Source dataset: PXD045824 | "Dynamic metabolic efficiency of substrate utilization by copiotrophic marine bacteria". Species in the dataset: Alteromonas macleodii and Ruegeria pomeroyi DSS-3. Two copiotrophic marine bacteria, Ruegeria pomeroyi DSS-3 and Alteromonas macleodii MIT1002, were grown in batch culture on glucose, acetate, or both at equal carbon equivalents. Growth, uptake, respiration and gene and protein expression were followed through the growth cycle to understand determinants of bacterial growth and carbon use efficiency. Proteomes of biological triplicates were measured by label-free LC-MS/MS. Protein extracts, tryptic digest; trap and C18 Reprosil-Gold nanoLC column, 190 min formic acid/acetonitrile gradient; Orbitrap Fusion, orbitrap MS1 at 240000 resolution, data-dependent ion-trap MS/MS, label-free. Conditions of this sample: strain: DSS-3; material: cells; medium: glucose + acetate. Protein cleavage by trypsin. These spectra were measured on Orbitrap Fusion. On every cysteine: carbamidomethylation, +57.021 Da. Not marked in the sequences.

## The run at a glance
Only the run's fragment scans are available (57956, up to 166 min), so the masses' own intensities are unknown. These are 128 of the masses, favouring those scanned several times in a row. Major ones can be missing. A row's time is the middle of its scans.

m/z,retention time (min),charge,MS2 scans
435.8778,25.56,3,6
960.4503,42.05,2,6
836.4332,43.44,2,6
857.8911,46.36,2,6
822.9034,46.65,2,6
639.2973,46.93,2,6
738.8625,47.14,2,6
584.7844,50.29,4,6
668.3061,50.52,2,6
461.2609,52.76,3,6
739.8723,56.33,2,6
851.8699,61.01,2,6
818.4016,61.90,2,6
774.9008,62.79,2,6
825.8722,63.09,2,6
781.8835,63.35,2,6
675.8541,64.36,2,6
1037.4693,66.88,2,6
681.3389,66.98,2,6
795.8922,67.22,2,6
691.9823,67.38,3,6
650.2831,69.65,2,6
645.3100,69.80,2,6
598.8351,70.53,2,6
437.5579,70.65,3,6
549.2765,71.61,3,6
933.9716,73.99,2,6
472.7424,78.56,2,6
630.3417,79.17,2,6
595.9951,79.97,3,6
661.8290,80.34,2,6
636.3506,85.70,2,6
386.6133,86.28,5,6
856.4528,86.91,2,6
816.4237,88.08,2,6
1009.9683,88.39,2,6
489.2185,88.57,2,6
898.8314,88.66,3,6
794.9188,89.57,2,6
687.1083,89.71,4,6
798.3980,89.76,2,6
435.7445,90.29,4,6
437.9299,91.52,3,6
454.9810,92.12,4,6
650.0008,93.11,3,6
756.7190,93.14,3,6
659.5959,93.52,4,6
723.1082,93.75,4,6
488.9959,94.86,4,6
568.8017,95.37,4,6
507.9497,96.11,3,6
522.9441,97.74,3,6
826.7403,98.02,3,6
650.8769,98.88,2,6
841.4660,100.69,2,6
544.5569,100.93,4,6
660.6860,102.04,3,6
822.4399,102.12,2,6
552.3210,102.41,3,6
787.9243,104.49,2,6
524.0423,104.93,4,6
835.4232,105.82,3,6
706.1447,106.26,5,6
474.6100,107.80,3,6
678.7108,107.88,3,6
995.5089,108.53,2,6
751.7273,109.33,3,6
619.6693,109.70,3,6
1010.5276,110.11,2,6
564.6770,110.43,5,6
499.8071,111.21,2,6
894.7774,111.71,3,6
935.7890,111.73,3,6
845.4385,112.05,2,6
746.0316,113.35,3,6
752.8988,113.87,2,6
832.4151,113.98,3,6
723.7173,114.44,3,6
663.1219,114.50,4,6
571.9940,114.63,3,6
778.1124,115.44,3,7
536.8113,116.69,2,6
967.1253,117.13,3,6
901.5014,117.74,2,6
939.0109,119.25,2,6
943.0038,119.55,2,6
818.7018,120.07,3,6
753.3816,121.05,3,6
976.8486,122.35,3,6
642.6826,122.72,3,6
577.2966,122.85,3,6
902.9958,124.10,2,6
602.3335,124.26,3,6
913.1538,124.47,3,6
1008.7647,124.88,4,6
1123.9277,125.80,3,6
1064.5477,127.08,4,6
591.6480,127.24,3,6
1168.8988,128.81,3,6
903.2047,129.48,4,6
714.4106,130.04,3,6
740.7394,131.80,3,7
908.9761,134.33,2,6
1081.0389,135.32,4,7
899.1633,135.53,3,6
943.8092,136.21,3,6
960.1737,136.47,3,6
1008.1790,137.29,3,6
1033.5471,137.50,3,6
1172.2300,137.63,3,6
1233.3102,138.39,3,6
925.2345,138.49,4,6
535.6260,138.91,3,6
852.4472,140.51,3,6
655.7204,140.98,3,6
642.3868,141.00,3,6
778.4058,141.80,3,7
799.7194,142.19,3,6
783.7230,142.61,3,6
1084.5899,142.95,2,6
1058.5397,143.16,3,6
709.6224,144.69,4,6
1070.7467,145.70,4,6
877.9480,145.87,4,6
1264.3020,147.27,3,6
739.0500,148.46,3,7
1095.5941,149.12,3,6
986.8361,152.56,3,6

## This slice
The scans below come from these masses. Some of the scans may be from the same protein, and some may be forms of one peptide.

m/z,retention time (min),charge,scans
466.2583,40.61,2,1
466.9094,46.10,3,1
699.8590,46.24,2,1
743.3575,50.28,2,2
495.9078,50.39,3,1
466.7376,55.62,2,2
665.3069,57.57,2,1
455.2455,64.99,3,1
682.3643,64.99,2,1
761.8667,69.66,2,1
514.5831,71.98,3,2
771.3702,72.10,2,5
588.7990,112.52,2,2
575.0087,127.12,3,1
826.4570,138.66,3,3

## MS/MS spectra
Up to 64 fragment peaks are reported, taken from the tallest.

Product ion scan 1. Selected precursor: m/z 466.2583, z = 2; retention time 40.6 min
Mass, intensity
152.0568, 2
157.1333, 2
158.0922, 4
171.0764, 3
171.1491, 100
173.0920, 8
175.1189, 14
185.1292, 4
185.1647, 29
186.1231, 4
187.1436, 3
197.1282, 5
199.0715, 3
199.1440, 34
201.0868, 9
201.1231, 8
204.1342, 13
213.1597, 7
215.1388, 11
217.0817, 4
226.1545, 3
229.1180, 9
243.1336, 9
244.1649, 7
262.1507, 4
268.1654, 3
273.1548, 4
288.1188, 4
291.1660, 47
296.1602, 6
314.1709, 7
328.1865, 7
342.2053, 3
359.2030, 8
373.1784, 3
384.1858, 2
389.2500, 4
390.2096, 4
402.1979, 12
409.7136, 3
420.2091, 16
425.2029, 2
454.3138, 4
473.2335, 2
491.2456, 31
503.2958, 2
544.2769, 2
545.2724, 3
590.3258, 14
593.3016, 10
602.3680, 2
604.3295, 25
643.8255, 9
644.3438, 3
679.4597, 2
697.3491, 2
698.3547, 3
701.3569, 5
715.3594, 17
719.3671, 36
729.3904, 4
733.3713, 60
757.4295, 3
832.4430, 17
Ions assigned: {"a2": 171.1491, "y7": 733.3713, "y3": 291.1660, "b2": 199.1440, "y5": 491.2456, "y6": 604.3295, "y8": 832.4430, "y7-H2O": 715.3594, "y4": 420.2091, "y2": 204.1342, "y4-H2O": 402.1979, "int. EL-CO": 215.1388, "int. AE": 201.0868, "int. VE": 229.1180, "int. EL": 243.1336, "int. AE-CO": 173.0920, "int. VE-CO": 201.1231, "int. ELA": 314.1709, "b3": 328.1865, "int. ELA-H2O": 296.1602, "y2-H2O": 186.1231, "int. AES": 288.1188, "int. LA": 185.1292, "int. ES": 217.0817, "y3-H2O": 273.1548, "int. ES-H2O": 199.0715, "y5-H2O": 473.2335, "int. LA-CO": 157.1333}
Hits:
- VVELAESGK, 0.99

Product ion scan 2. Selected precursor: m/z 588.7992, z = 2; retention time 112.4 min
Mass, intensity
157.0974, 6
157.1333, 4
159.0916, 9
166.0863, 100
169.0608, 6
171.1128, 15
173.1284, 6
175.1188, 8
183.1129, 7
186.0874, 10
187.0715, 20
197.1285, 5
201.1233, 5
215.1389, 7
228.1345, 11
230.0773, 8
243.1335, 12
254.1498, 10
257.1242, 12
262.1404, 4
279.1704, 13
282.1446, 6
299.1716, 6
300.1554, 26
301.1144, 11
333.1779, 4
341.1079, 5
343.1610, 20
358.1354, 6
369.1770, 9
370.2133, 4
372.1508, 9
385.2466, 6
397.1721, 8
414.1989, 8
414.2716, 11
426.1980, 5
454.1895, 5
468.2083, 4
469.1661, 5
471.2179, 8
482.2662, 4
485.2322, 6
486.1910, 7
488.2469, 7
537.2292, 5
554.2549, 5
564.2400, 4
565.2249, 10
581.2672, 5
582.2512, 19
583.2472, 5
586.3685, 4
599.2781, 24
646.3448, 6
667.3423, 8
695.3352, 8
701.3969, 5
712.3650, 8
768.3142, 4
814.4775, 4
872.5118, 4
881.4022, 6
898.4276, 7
Ions assigned: {"y1": 166.0863, "int. IEG": 300.1554, "b6": 599.2781, "int. DA": 187.0715, "b3": 343.1610, "b6-NH3": 582.2512, "int. GL": 171.1128, "y2": 279.1704, "int. AGQ": 257.1242, "int. IE": 243.1335, "b2": 228.1345, "int. NDA": 301.1144, "int. GQ": 186.0874, "int. DAGQ": 372.1508, "b4": 414.1989, "b7-NH3": 695.3352, "int. ND": 230.0773, "b7": 712.3650, "b5": 471.2179, "b4-NH3": 397.1721, "int. IE-CO": 215.1389, "b9": 898.4276, "b9-NH3": 881.4022, "int. NDAG": 358.1354, "int. GQI": 299.1716, "int. IEG-H2O": 282.1446, "b5-NH3": 454.1895, "b6-H2O": 581.2672}
Hits:
- LNDAGQIEGLF, 0.98

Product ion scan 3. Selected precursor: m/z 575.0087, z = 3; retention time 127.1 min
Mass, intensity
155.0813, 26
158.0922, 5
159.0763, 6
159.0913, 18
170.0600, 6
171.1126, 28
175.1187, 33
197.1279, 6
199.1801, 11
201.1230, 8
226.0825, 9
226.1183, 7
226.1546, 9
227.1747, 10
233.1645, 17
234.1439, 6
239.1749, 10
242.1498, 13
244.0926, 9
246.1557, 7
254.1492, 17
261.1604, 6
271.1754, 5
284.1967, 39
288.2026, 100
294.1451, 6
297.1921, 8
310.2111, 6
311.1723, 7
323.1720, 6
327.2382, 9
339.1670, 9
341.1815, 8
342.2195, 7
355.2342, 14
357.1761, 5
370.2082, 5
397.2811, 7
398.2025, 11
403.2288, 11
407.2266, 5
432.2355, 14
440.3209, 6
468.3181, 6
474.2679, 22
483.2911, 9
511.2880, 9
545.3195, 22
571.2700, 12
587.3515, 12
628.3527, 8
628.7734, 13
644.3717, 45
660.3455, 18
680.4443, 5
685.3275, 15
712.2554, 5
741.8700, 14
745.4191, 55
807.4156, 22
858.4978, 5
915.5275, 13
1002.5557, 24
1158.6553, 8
Ions assigned: {"y2": 288.2026, "y7": 745.4191, "y6": 644.3717, "b3": 284.1967, "y1": 175.1187, "b2": 171.1126, "int. PG": 155.0813, "y10": 1002.5557, "y4": 474.2679, "int. PGV": 254.1492, "y9": 915.5275, "int. GLA": 242.1498, "y5": 587.3515, "int. LL-CO": 199.1801, "y3": 403.2288, "int. PGVSG": 398.2025, "int. LL": 227.1747, "int. PGVSGI": 511.2880, "y12": 1158.6553, "y13++": 628.3527, "int. PGVS": 341.1815, "b4": 397.2811, "int. APG": 226.1183, "a5": 440.3209, "int. TG": 159.0763, "b5": 468.3181, "y1-NH3": 158.0922, "int. GLAD": 357.1761, "y8": 858.4978, "y2-NH3": 271.1754}
Hits:
- GLLLAPGVSGITGLADLR, 0.99

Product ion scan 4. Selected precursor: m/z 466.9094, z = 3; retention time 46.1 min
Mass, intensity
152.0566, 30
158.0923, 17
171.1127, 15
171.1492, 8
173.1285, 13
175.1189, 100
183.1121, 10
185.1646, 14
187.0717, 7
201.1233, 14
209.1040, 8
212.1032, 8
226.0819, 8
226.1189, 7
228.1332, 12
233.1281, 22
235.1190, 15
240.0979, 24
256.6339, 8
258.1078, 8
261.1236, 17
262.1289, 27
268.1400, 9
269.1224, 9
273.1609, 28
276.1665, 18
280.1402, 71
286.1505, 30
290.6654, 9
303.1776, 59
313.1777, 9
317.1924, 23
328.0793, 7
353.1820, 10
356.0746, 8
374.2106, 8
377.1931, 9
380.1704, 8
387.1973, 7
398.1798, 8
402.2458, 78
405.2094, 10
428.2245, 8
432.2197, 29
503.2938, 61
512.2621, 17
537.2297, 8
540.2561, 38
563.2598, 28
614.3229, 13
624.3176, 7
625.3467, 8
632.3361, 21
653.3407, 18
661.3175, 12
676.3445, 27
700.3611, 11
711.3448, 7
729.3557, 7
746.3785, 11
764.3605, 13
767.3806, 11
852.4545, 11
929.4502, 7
Ions assigned: {"y1": 175.1189, "y3": 402.2458, "b3": 280.1402, "y4": 503.2938, "y2": 303.1776, "b5": 540.2561, "y2-NH3": 286.1505, "b3-H2O": 262.1289, "int. PY-CO": 233.1281, "y5": 632.3361, "b6": 653.3407, "int. PY": 261.1236, "y1-NH3": 158.0923, "a5": 512.2621, "int. HP": 235.1190, "int. TV": 201.1233, "int. TV-CO": 173.1285, "y5-H2O": 614.3229, "int. LN": 228.1332, "y6": 746.3785, "b7": 767.3806, "int. TV-H2O": 183.1121, "b4": 377.1931, "a6": 625.3467, "int. AH": 209.1040, "int. HPY": 398.1798, "y6-NH3": 729.3557}
Hits:
- AAHPYLNETVQR, 0.99

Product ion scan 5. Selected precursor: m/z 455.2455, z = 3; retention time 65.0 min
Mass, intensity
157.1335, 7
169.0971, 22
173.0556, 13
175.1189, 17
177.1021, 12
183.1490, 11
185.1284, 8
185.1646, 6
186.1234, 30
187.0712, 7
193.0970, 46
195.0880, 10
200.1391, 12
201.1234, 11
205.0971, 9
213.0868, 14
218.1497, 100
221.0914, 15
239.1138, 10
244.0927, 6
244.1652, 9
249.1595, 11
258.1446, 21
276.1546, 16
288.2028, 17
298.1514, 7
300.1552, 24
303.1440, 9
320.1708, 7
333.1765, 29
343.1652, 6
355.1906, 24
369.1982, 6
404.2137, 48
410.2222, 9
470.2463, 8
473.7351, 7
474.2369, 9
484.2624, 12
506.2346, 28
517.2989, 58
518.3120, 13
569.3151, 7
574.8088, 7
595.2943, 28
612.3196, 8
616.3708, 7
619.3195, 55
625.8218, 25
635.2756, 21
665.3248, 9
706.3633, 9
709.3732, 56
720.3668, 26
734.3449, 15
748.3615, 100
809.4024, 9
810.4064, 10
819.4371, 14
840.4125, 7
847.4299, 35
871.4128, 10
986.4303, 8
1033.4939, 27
Ions assigned: {"b6": 748.3615, "y2": 218.1497, "y5": 517.2989, "b5": 619.3195, "y4": 404.2137, "b7": 847.4299, "y3": 333.1765, "int. YRAD": 506.2346, "a6": 720.3668, "y11++": 625.8218, "int. LAD": 300.1552, "a7": 819.4371, "y2-H2O": 200.1391, "y2-NH3": 201.1234, "a2": 249.1595, "y6": 616.3708}
Hits:
- IYRADEVLADAK, 0.99

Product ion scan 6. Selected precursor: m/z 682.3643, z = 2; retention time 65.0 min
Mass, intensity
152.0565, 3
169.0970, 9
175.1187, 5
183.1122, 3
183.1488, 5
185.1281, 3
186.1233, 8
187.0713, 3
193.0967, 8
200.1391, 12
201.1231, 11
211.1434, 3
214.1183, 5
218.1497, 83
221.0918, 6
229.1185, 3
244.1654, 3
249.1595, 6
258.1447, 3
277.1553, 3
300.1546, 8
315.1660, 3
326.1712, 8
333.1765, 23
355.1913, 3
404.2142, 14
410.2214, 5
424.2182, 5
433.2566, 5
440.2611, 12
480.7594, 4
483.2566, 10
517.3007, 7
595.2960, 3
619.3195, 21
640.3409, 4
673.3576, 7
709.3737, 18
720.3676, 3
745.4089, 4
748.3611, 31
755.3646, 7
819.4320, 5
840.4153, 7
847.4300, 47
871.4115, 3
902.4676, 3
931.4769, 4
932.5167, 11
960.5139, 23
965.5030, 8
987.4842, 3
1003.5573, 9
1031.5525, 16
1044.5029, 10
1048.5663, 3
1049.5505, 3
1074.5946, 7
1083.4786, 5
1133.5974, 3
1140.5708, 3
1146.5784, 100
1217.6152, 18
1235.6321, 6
The same neutral mass as scan 5, at another charge and at about the same time. Recurring here: that scan's b5, b6, b7, y2, y3, y4 and y5.
Ions assigned: {"b10": 1146.5784, "y2": 218.1497, "b7": 847.4300, "b6": 748.3611, "b8": 960.5139, "y3": 333.1765, "b5": 619.3195, "b11": 1217.6152, "b9": 1031.5525, "y4": 404.2142, "y2-H2O": 200.1391, "y2-NH3": 201.1231, "a8": 932.5167, "a9": 1003.5573, "int. LAD": 300.1546, "y5": 517.3007, "precursor-H2O++": 673.3576, "a2": 249.1595, "b3": 433.2566, "a7": 819.4320, "b7++": 424.2182, "y7": 745.4089, "y9": 931.4769, "b8++": 480.7594, "int. AD": 187.0713, "int. EV": 229.1185, "int. LA": 185.1281, "y3-H2O": 315.1660, "a6": 720.3676, "b2": 277.1553}
Hits:
- IYRADEVLADAK, 0.99

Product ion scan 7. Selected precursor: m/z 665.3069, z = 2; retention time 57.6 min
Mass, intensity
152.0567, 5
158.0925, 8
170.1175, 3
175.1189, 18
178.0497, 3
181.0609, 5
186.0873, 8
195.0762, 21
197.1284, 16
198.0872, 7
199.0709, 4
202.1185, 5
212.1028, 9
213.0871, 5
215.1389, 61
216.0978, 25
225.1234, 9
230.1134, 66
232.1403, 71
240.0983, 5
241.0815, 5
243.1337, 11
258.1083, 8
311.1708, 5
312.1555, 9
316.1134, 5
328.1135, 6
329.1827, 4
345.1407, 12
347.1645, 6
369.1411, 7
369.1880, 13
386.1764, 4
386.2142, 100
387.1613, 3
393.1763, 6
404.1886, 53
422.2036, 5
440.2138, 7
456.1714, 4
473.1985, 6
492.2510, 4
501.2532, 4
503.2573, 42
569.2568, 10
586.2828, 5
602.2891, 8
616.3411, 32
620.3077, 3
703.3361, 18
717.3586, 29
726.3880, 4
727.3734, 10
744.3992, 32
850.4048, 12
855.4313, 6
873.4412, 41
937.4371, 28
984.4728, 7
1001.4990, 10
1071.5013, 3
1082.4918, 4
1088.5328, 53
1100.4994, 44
Ions assigned: {"y3": 386.2142, "b2": 230.1134, "y9": 1100.4994, "y8": 937.4371, "y6": 703.3361, "y1": 175.1189, "y3-NH3": 369.1880, "y7": 850.4048, "b2-H2O": 212.1028, "y5": 602.2891, "y1-NH3": 158.0925, "b3": 393.1763, "b2-NH3": 213.0871, "a2": 202.1185, "y9-H2O": 1082.4918}
Hits:
- TQYSFTTDPNR, 0.99

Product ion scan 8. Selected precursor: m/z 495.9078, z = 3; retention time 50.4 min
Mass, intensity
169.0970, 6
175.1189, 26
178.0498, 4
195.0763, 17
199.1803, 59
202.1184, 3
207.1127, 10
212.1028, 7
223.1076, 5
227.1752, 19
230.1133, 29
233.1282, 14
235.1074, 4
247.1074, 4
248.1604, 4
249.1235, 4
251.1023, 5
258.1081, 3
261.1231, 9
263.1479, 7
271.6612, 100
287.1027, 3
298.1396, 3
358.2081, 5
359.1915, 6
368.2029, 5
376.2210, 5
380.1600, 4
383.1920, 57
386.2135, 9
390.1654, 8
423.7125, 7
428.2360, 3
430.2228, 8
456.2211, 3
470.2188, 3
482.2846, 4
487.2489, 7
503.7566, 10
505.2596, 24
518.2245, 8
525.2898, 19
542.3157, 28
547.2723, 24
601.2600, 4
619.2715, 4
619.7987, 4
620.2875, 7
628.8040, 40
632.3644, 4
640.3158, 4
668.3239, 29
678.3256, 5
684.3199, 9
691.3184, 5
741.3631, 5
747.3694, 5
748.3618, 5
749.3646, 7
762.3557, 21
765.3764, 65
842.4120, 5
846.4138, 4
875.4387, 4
Against scan 7, this peptide measures about 156.10 Da heavier. Recurring here: scan 7's b2 and y1. Moved by the same mass: scan 7's y3 to 542.3157 (y4 here).
Ions assigned: {"y4++": 271.6612, "y10++": 628.8040, "b2": 230.1133, "y4": 542.3157, "y1": 175.1189, "y9++": 547.2723, "y4-NH3": 525.2898, "y8++": 503.7566, "int. SF-CO": 207.1127, "y11-NH3++": 684.3199, "y7++": 430.2228, "y10-NH3++": 620.2875, "b2-H2O": 212.1028, "y4-NH3++": 263.1479, "int. YS-CO": 223.1076, "y7-NH3": 842.4120, "int. YS": 251.1023, "y6-NH3": 741.3631, "int. PNR": 368.2029, "y10-H2O++": 619.7987, "int. SF": 235.1074, "int. FT": 249.1235, "y5-NH3": 640.3158, "a2": 202.1184, "y3-NH3": 428.2360}
Hits:
- TQYSFTTDPNRR, 0.99
Further peaks fit a co-eluting peptide: ILPYEQTK [z=2] - b2 227.1752, y2 248.1604, y3 376.2210, y4 505.2596, y5 668.3239, y6 765.3764

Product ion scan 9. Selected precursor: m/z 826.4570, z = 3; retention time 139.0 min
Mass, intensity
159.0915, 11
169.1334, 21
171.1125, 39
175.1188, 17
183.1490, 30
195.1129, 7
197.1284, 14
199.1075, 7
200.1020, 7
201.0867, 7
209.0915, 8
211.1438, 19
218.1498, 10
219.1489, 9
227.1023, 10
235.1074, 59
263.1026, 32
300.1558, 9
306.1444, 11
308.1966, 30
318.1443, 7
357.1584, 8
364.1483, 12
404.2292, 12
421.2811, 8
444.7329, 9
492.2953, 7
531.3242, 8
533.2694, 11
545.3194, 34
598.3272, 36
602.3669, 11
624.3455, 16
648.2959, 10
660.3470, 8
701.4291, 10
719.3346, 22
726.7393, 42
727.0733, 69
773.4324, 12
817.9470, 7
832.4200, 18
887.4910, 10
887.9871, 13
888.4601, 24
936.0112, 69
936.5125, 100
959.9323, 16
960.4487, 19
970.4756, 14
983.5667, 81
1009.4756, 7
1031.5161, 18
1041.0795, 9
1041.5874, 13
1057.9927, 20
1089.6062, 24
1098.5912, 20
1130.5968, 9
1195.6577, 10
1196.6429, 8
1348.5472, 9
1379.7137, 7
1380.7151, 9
Ions assigned: {"y17++ M+1": 936.5125, "y8": 983.5667, "y20+++ M+1": 727.0733, "y17++": 936.0112, "y20+++": 726.7393, "b2": 171.1125, "y4": 545.3194, "int. PPL": 308.1966, "y20++": 1089.6062, "y9": 1098.5912, "y1": 175.1188, "y16++ M+1": 887.9871, "y19++ M+1": 1041.5874, "y6": 773.4324, "W immonium": 159.0915, "y16++": 887.4910, "y12 M+1": 1380.7151, "y19++": 1041.0795, "b3": 300.1558, "y5": 660.3470, "int. LPPI": 421.2811, "y12": 1379.7137}
Hits:
- VAEPPLPPILAGSHDPLLDWALR, 0.99

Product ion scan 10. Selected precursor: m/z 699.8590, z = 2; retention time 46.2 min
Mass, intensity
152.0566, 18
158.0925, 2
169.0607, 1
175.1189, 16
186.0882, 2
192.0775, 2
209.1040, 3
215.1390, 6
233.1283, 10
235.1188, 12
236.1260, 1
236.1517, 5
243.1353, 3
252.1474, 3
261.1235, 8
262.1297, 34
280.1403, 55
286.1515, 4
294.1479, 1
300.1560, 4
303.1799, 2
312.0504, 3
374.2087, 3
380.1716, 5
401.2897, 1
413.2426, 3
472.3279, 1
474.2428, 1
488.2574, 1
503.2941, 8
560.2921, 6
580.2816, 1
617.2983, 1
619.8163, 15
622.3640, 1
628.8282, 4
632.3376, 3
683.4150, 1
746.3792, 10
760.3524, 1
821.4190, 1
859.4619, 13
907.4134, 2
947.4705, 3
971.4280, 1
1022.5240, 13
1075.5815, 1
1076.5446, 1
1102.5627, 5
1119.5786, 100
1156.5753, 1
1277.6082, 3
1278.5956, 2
The same neutral mass as scan 4, in a different charge state and at about the same time. Recurring here: scan 4's b3, y1, y2, y4, y5 and y6.
Ions assigned: {"y9": 1119.5786, "b3": 280.1403, "b3-H2O": 262.1297, "y1": 175.1189, "y10-H2O++": 619.8163, "y8": 1022.5240, "y7": 859.4619, "int. HP": 235.1188, "y6": 746.3792, "int. PY-CO": 233.1283, "y4": 503.2941, "int. PY": 261.1235, "y9++": 560.2921, "y9-NH3": 1102.5627, "y10++": 628.8282, "y2-NH3": 286.1515, "int. PYL": 374.2087, "int. AH": 209.1040, "y5": 632.3376, "a3": 252.1474, "y1-NH3": 158.0925, "y2": 303.1799}
Hits:
- AAHPYLNETVQR, 0.99

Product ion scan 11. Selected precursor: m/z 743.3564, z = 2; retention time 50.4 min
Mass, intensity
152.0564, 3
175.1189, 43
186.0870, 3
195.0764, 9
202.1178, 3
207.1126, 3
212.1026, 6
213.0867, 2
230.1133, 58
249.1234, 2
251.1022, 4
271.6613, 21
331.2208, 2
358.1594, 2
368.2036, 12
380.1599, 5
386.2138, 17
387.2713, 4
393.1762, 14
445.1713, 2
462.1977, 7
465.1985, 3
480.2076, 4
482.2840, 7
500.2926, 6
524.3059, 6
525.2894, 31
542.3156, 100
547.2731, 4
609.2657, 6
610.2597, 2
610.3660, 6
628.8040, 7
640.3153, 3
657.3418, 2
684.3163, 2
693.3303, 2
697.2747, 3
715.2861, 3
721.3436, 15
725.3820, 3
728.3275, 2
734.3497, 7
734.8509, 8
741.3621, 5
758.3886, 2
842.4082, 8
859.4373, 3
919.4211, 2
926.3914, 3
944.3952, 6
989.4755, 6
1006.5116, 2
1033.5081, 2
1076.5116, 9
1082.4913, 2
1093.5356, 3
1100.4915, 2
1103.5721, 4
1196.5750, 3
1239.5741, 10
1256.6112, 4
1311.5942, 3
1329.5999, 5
Same neutral mass as scan 8, at another charge and at about the same time. Recurring here: that scan's b2, y1, y4, y9++ and y10++.
Ions assigned: {"y4": 542.3156, "b2": 230.1133, "y1": 175.1189, "y4-NH3": 525.2894, "b3": 393.1762, "int. PNR": 368.2036, "y10-NH3": 1239.5741, "y9-NH3": 1076.5116, "precursor-NH3++": 734.8509, "y7-NH3": 842.4082, "y10++": 628.8040, "b4-H2O": 462.1977, "precursor-H2O++": 734.3497, "y4-H2O": 524.3059, "b8": 944.3952, "y8-NH3": 989.4755, "b5-H2O": 609.2657, "b2-H2O": 212.1026, "y6-NH3": 741.3621, "b4": 480.2076, "y9++": 547.2731, "int. YS": 251.1022, "y10": 1256.6112, "y9": 1093.5356, "b8-H2O": 926.3914, "b11": 1311.5942, "a2": 202.1178, "y5-NH3": 640.3153, "y7": 859.4373, "int. FTTD": 465.1985, "b6": 728.3275, "y2": 331.2208, "y8": 1006.5116, "b2-NH3": 213.0867, "y11-NH3++": 684.3163, "y6": 758.3886, "int. FT": 249.1234, "y5": 657.3418}
Hits:
- TQYSFTTDPNRR, 0.99

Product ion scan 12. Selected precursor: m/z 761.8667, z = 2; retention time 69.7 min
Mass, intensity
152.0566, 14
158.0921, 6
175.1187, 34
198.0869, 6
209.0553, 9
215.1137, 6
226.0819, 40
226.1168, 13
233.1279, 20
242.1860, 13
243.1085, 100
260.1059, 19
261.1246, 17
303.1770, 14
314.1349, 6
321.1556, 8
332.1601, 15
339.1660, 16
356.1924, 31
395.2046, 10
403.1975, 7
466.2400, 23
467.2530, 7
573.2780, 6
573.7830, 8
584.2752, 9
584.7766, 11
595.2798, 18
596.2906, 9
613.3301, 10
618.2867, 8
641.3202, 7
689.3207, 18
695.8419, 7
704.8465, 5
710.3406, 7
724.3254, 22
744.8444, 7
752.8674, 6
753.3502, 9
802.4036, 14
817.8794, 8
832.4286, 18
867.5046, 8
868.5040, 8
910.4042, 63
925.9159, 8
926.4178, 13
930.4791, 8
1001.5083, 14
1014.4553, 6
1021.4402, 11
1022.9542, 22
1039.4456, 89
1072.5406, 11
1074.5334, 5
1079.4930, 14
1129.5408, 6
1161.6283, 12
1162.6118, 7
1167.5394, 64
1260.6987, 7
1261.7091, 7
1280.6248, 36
Ions assigned: {"b2": 243.1085, "y8": 1039.4456, "y9": 1167.5394, "y7": 910.4042, "b2-NH3": 226.0819, "y10": 1280.6248, "y1": 175.1187, "b3": 356.1924, "y4": 466.2400, "y6": 724.3254, "y5": 595.2798, "b3-NH3": 339.1660, "int. LK": 242.1860, "y8-H2O": 1021.4402, "y9++ M+1": 584.7766, "b5": 613.3301, "y3": 395.2046, "precursor-NH3++": 753.3502, "y9++": 584.2752, "y2-NH3": 321.1556, "y11-H2O++": 695.8419, "precursor-H2O++": 752.8674, "y1-NH3": 158.0921, "a2": 215.1137, "y11++": 704.8465}
Hits:
- NQLKEWEEAGYR, 0.99
Further peaks fit a co-eluting peptide: STPYAAQLAAEDAGR [z=2] - y3 303.1770, y6 618.2867, y7 689.3207, y8 802.4036, y11 1072.5406

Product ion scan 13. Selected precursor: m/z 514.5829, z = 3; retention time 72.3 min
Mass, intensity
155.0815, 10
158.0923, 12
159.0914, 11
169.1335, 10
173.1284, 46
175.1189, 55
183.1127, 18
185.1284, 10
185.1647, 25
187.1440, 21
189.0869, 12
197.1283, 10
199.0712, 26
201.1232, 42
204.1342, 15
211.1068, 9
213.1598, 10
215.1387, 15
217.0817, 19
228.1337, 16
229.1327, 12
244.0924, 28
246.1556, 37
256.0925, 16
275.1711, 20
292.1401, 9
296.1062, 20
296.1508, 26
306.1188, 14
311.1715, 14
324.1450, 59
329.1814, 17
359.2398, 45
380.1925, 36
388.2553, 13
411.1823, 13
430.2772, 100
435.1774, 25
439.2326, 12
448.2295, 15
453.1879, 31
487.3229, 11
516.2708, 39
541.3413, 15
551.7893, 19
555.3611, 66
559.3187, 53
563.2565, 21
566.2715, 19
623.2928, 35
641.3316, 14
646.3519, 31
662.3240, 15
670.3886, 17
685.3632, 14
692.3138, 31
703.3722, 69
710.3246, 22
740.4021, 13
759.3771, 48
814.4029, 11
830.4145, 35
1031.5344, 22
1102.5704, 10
Ions assigned: {"y4": 430.2772, "y7": 703.3722, "b2": 324.1450, "y1": 175.1189, "y5": 559.3187, "y3": 359.2398, "y2": 246.1556, "b5": 623.2928, "y6": 646.3519, "b3": 453.1879, "b6-H2O": 692.3138, "int. SE-H2O": 199.0712, "a2": 296.1508, "b3-H2O": 435.1774, "b6": 710.3246, "int. SE": 217.0817, "b4": 566.2715, "y7-H2O": 685.3632, "b7-H2O++": 411.1823, "y1-NH3": 158.0923, "int. SE-CO": 189.0869, "W immonium": 159.0914, "y8-H2O": 814.4029, "int. AL": 185.1284}
Hits:
- HWELGSEGSEALAR, 0.99
Further peaks fit a co-eluting peptide: LNTIAPGHVTMYVK [z=3] - b2 228.1337, b3 329.1814, y5 641.3316, y6 740.4021, y9 1031.5344, y10 1102.5704

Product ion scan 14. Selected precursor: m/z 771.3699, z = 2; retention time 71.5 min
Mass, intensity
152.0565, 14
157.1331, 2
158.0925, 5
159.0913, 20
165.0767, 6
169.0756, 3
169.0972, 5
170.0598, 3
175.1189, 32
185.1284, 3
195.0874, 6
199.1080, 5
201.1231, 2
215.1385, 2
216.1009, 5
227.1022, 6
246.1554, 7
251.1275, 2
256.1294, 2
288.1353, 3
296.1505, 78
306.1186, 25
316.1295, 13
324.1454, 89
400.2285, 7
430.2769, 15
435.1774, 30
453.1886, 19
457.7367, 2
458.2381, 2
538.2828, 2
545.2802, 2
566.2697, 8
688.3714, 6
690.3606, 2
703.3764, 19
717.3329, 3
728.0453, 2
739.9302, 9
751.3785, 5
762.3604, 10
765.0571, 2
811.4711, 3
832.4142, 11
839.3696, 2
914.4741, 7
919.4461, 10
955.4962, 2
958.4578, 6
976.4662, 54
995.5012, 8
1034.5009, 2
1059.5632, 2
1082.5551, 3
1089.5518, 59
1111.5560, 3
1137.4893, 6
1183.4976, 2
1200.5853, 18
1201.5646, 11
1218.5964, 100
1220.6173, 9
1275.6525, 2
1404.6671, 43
The same neutral mass as scan 13, in a different charge state. Recurring here: that scan's b2, b3, b4, y1, y2, y4 and y7.
Ions assigned: {"y12": 1218.5964, "b2": 324.1454, "a2": 296.1505, "y11": 1089.5518, "y10": 976.4662, "y13": 1404.6671, "y1": 175.1189, "b3-H2O": 435.1774, "W immonium": 159.0913, "y7": 703.3764, "b3": 453.1886, "y12-H2O": 1200.5853, "y4": 430.2769, "int. WE": 316.1295, "y12-NH3": 1201.5646, "y8": 832.4142, "precursor-H2O++": 762.3604, "y9": 919.4461, "b4": 566.2697, "y2": 246.1554, "y10-H2O": 958.4578, "y1-NH3": 158.0925, "int. AL": 185.1284, "int. WE-CO": 288.1353, "b7": 839.3696, "y11++": 545.2802, "b11": 1183.4976, "int. AL-CO": 157.1331}
Hits:
- HWELGSEGSEALAR, 0.99

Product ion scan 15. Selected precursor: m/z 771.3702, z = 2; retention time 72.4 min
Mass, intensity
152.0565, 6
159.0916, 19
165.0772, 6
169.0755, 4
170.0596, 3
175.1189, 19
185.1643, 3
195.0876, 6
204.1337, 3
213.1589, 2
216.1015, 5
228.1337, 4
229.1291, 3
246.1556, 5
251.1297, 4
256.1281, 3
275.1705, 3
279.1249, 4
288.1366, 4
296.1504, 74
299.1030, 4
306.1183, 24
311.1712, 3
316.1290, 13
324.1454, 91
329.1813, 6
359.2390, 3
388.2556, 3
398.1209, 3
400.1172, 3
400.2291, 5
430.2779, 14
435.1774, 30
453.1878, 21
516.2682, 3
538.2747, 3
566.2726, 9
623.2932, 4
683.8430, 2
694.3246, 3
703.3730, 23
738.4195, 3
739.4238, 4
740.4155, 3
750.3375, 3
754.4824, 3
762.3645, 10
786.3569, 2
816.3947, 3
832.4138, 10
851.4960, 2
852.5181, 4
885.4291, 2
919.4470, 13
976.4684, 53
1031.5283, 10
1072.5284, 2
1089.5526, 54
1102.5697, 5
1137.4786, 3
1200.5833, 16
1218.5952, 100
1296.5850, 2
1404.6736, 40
The same precursor as scan 14. Shared peaks include that scan's y4, y7, y8, y9, y10, y11, y12 and y13.
Ions assigned: {"y12": 1218.5952, "b2": 324.1454, "a2": 296.1504, "y11": 1089.5526, "y10": 976.4684, "y13": 1404.6736, "b3-H2O": 435.1774, "y7": 703.3730, "b3": 453.1878, "W immonium": 159.0916, "y1": 175.1189, "y12-H2O": 1200.5833, "y4": 430.2779, "y9": 919.4470, "int. WE": 316.1290, "y8": 832.4138, "precursor-H2O++": 762.3645, "b4": 566.2726, "y2": 246.1556, "int. WE-CO": 288.1366, "b5": 623.2932, "a4": 538.2747, "y2-NH3": 229.1291, "y13-NH3++": 694.3246, "y3": 359.2390, "b12": 1296.5850, "y11-NH3": 1072.5284}
Hits:
- HWELGSEGSEALAR, 0.99

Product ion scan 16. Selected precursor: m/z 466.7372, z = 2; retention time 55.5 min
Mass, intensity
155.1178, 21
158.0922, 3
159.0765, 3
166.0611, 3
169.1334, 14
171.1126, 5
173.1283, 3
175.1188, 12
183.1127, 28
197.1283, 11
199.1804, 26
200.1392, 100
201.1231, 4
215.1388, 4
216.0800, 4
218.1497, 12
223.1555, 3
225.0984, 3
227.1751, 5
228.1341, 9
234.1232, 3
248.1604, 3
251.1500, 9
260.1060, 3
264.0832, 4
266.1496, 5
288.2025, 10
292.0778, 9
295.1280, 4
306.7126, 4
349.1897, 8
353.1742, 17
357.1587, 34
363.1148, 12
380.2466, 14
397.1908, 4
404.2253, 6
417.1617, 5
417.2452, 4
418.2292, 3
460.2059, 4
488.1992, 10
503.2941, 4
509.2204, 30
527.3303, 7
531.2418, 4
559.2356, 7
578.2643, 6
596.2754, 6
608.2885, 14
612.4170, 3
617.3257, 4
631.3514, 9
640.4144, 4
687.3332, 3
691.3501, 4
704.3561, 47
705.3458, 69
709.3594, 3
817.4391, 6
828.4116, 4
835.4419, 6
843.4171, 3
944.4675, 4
Ions assigned: {"a2": 200.1392, "y6": 705.3458, "int. PVC": 357.1587, "y4": 509.2204, "y6++": 353.1742, "y5": 608.2885, "int. CMA": 363.1148, "y2": 218.1497, "int. PVCM": 488.1992, "b2": 228.1341, "y3": 349.1897, "int. PVCMA": 559.2356, "y2-NH3": 201.1231}
Hits:
- NLPVCMAK, 0.99

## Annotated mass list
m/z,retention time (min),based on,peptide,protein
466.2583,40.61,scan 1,VVELAESGK,fhs1
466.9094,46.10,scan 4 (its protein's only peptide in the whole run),AAHPYLNETVQR,YgjP-like metallopeptidase domain-containing protein (Q5LPW3) (rests on one peptide)
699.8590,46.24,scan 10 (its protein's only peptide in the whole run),AAHPYLNETVQR,YgjP-like metallopeptidase domain-containing protein (Q5LPW3) (rests on one peptide)
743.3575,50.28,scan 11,TQYSFTTDPNRR,fhs1
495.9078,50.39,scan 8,TQYSFTTDPNRR,fhs1
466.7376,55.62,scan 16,NLPVCMAK,fhs1
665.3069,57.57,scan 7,TQYSFTTDPNR,fhs1
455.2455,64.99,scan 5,IYRADEVLADAK,fhs1
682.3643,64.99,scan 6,IYRADEVLADAK,fhs1
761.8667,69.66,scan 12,NQLKEWEEAGYR,fhs1
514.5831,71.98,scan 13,HWELGSEGSEALAR,fhs1
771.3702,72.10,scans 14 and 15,HWELGSEGSEALAR,fhs1
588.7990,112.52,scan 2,LNDAGQIEGLF,fhs1
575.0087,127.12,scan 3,GLLLAPGVSGITGLADLR,"DNA-binding protein, excisionase family (Q5LSH6)"
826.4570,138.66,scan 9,VAEPPLPPILAGSHDPLLDWALR,"DNA-binding protein, excisionase family (Q5LSH6)"

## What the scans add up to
- Scans 1, 2, 5, 6, 7, 8, 11, 12, 13, 14, 15 and 16: 8 peptides of Formate--tetrahydrofolate ligase (fhs1, Q5LNV0). These scans cover residues 410-423, 425-433, 457-468, 471-502 and 548-558 of its 558 residues.
- Scans 3 and 9: 2 peptides of DNA-binding protein, excisionase family (SPO1792, Q5LSH6). These scans cover residues 59-81 and 144-161 of its 290 residues.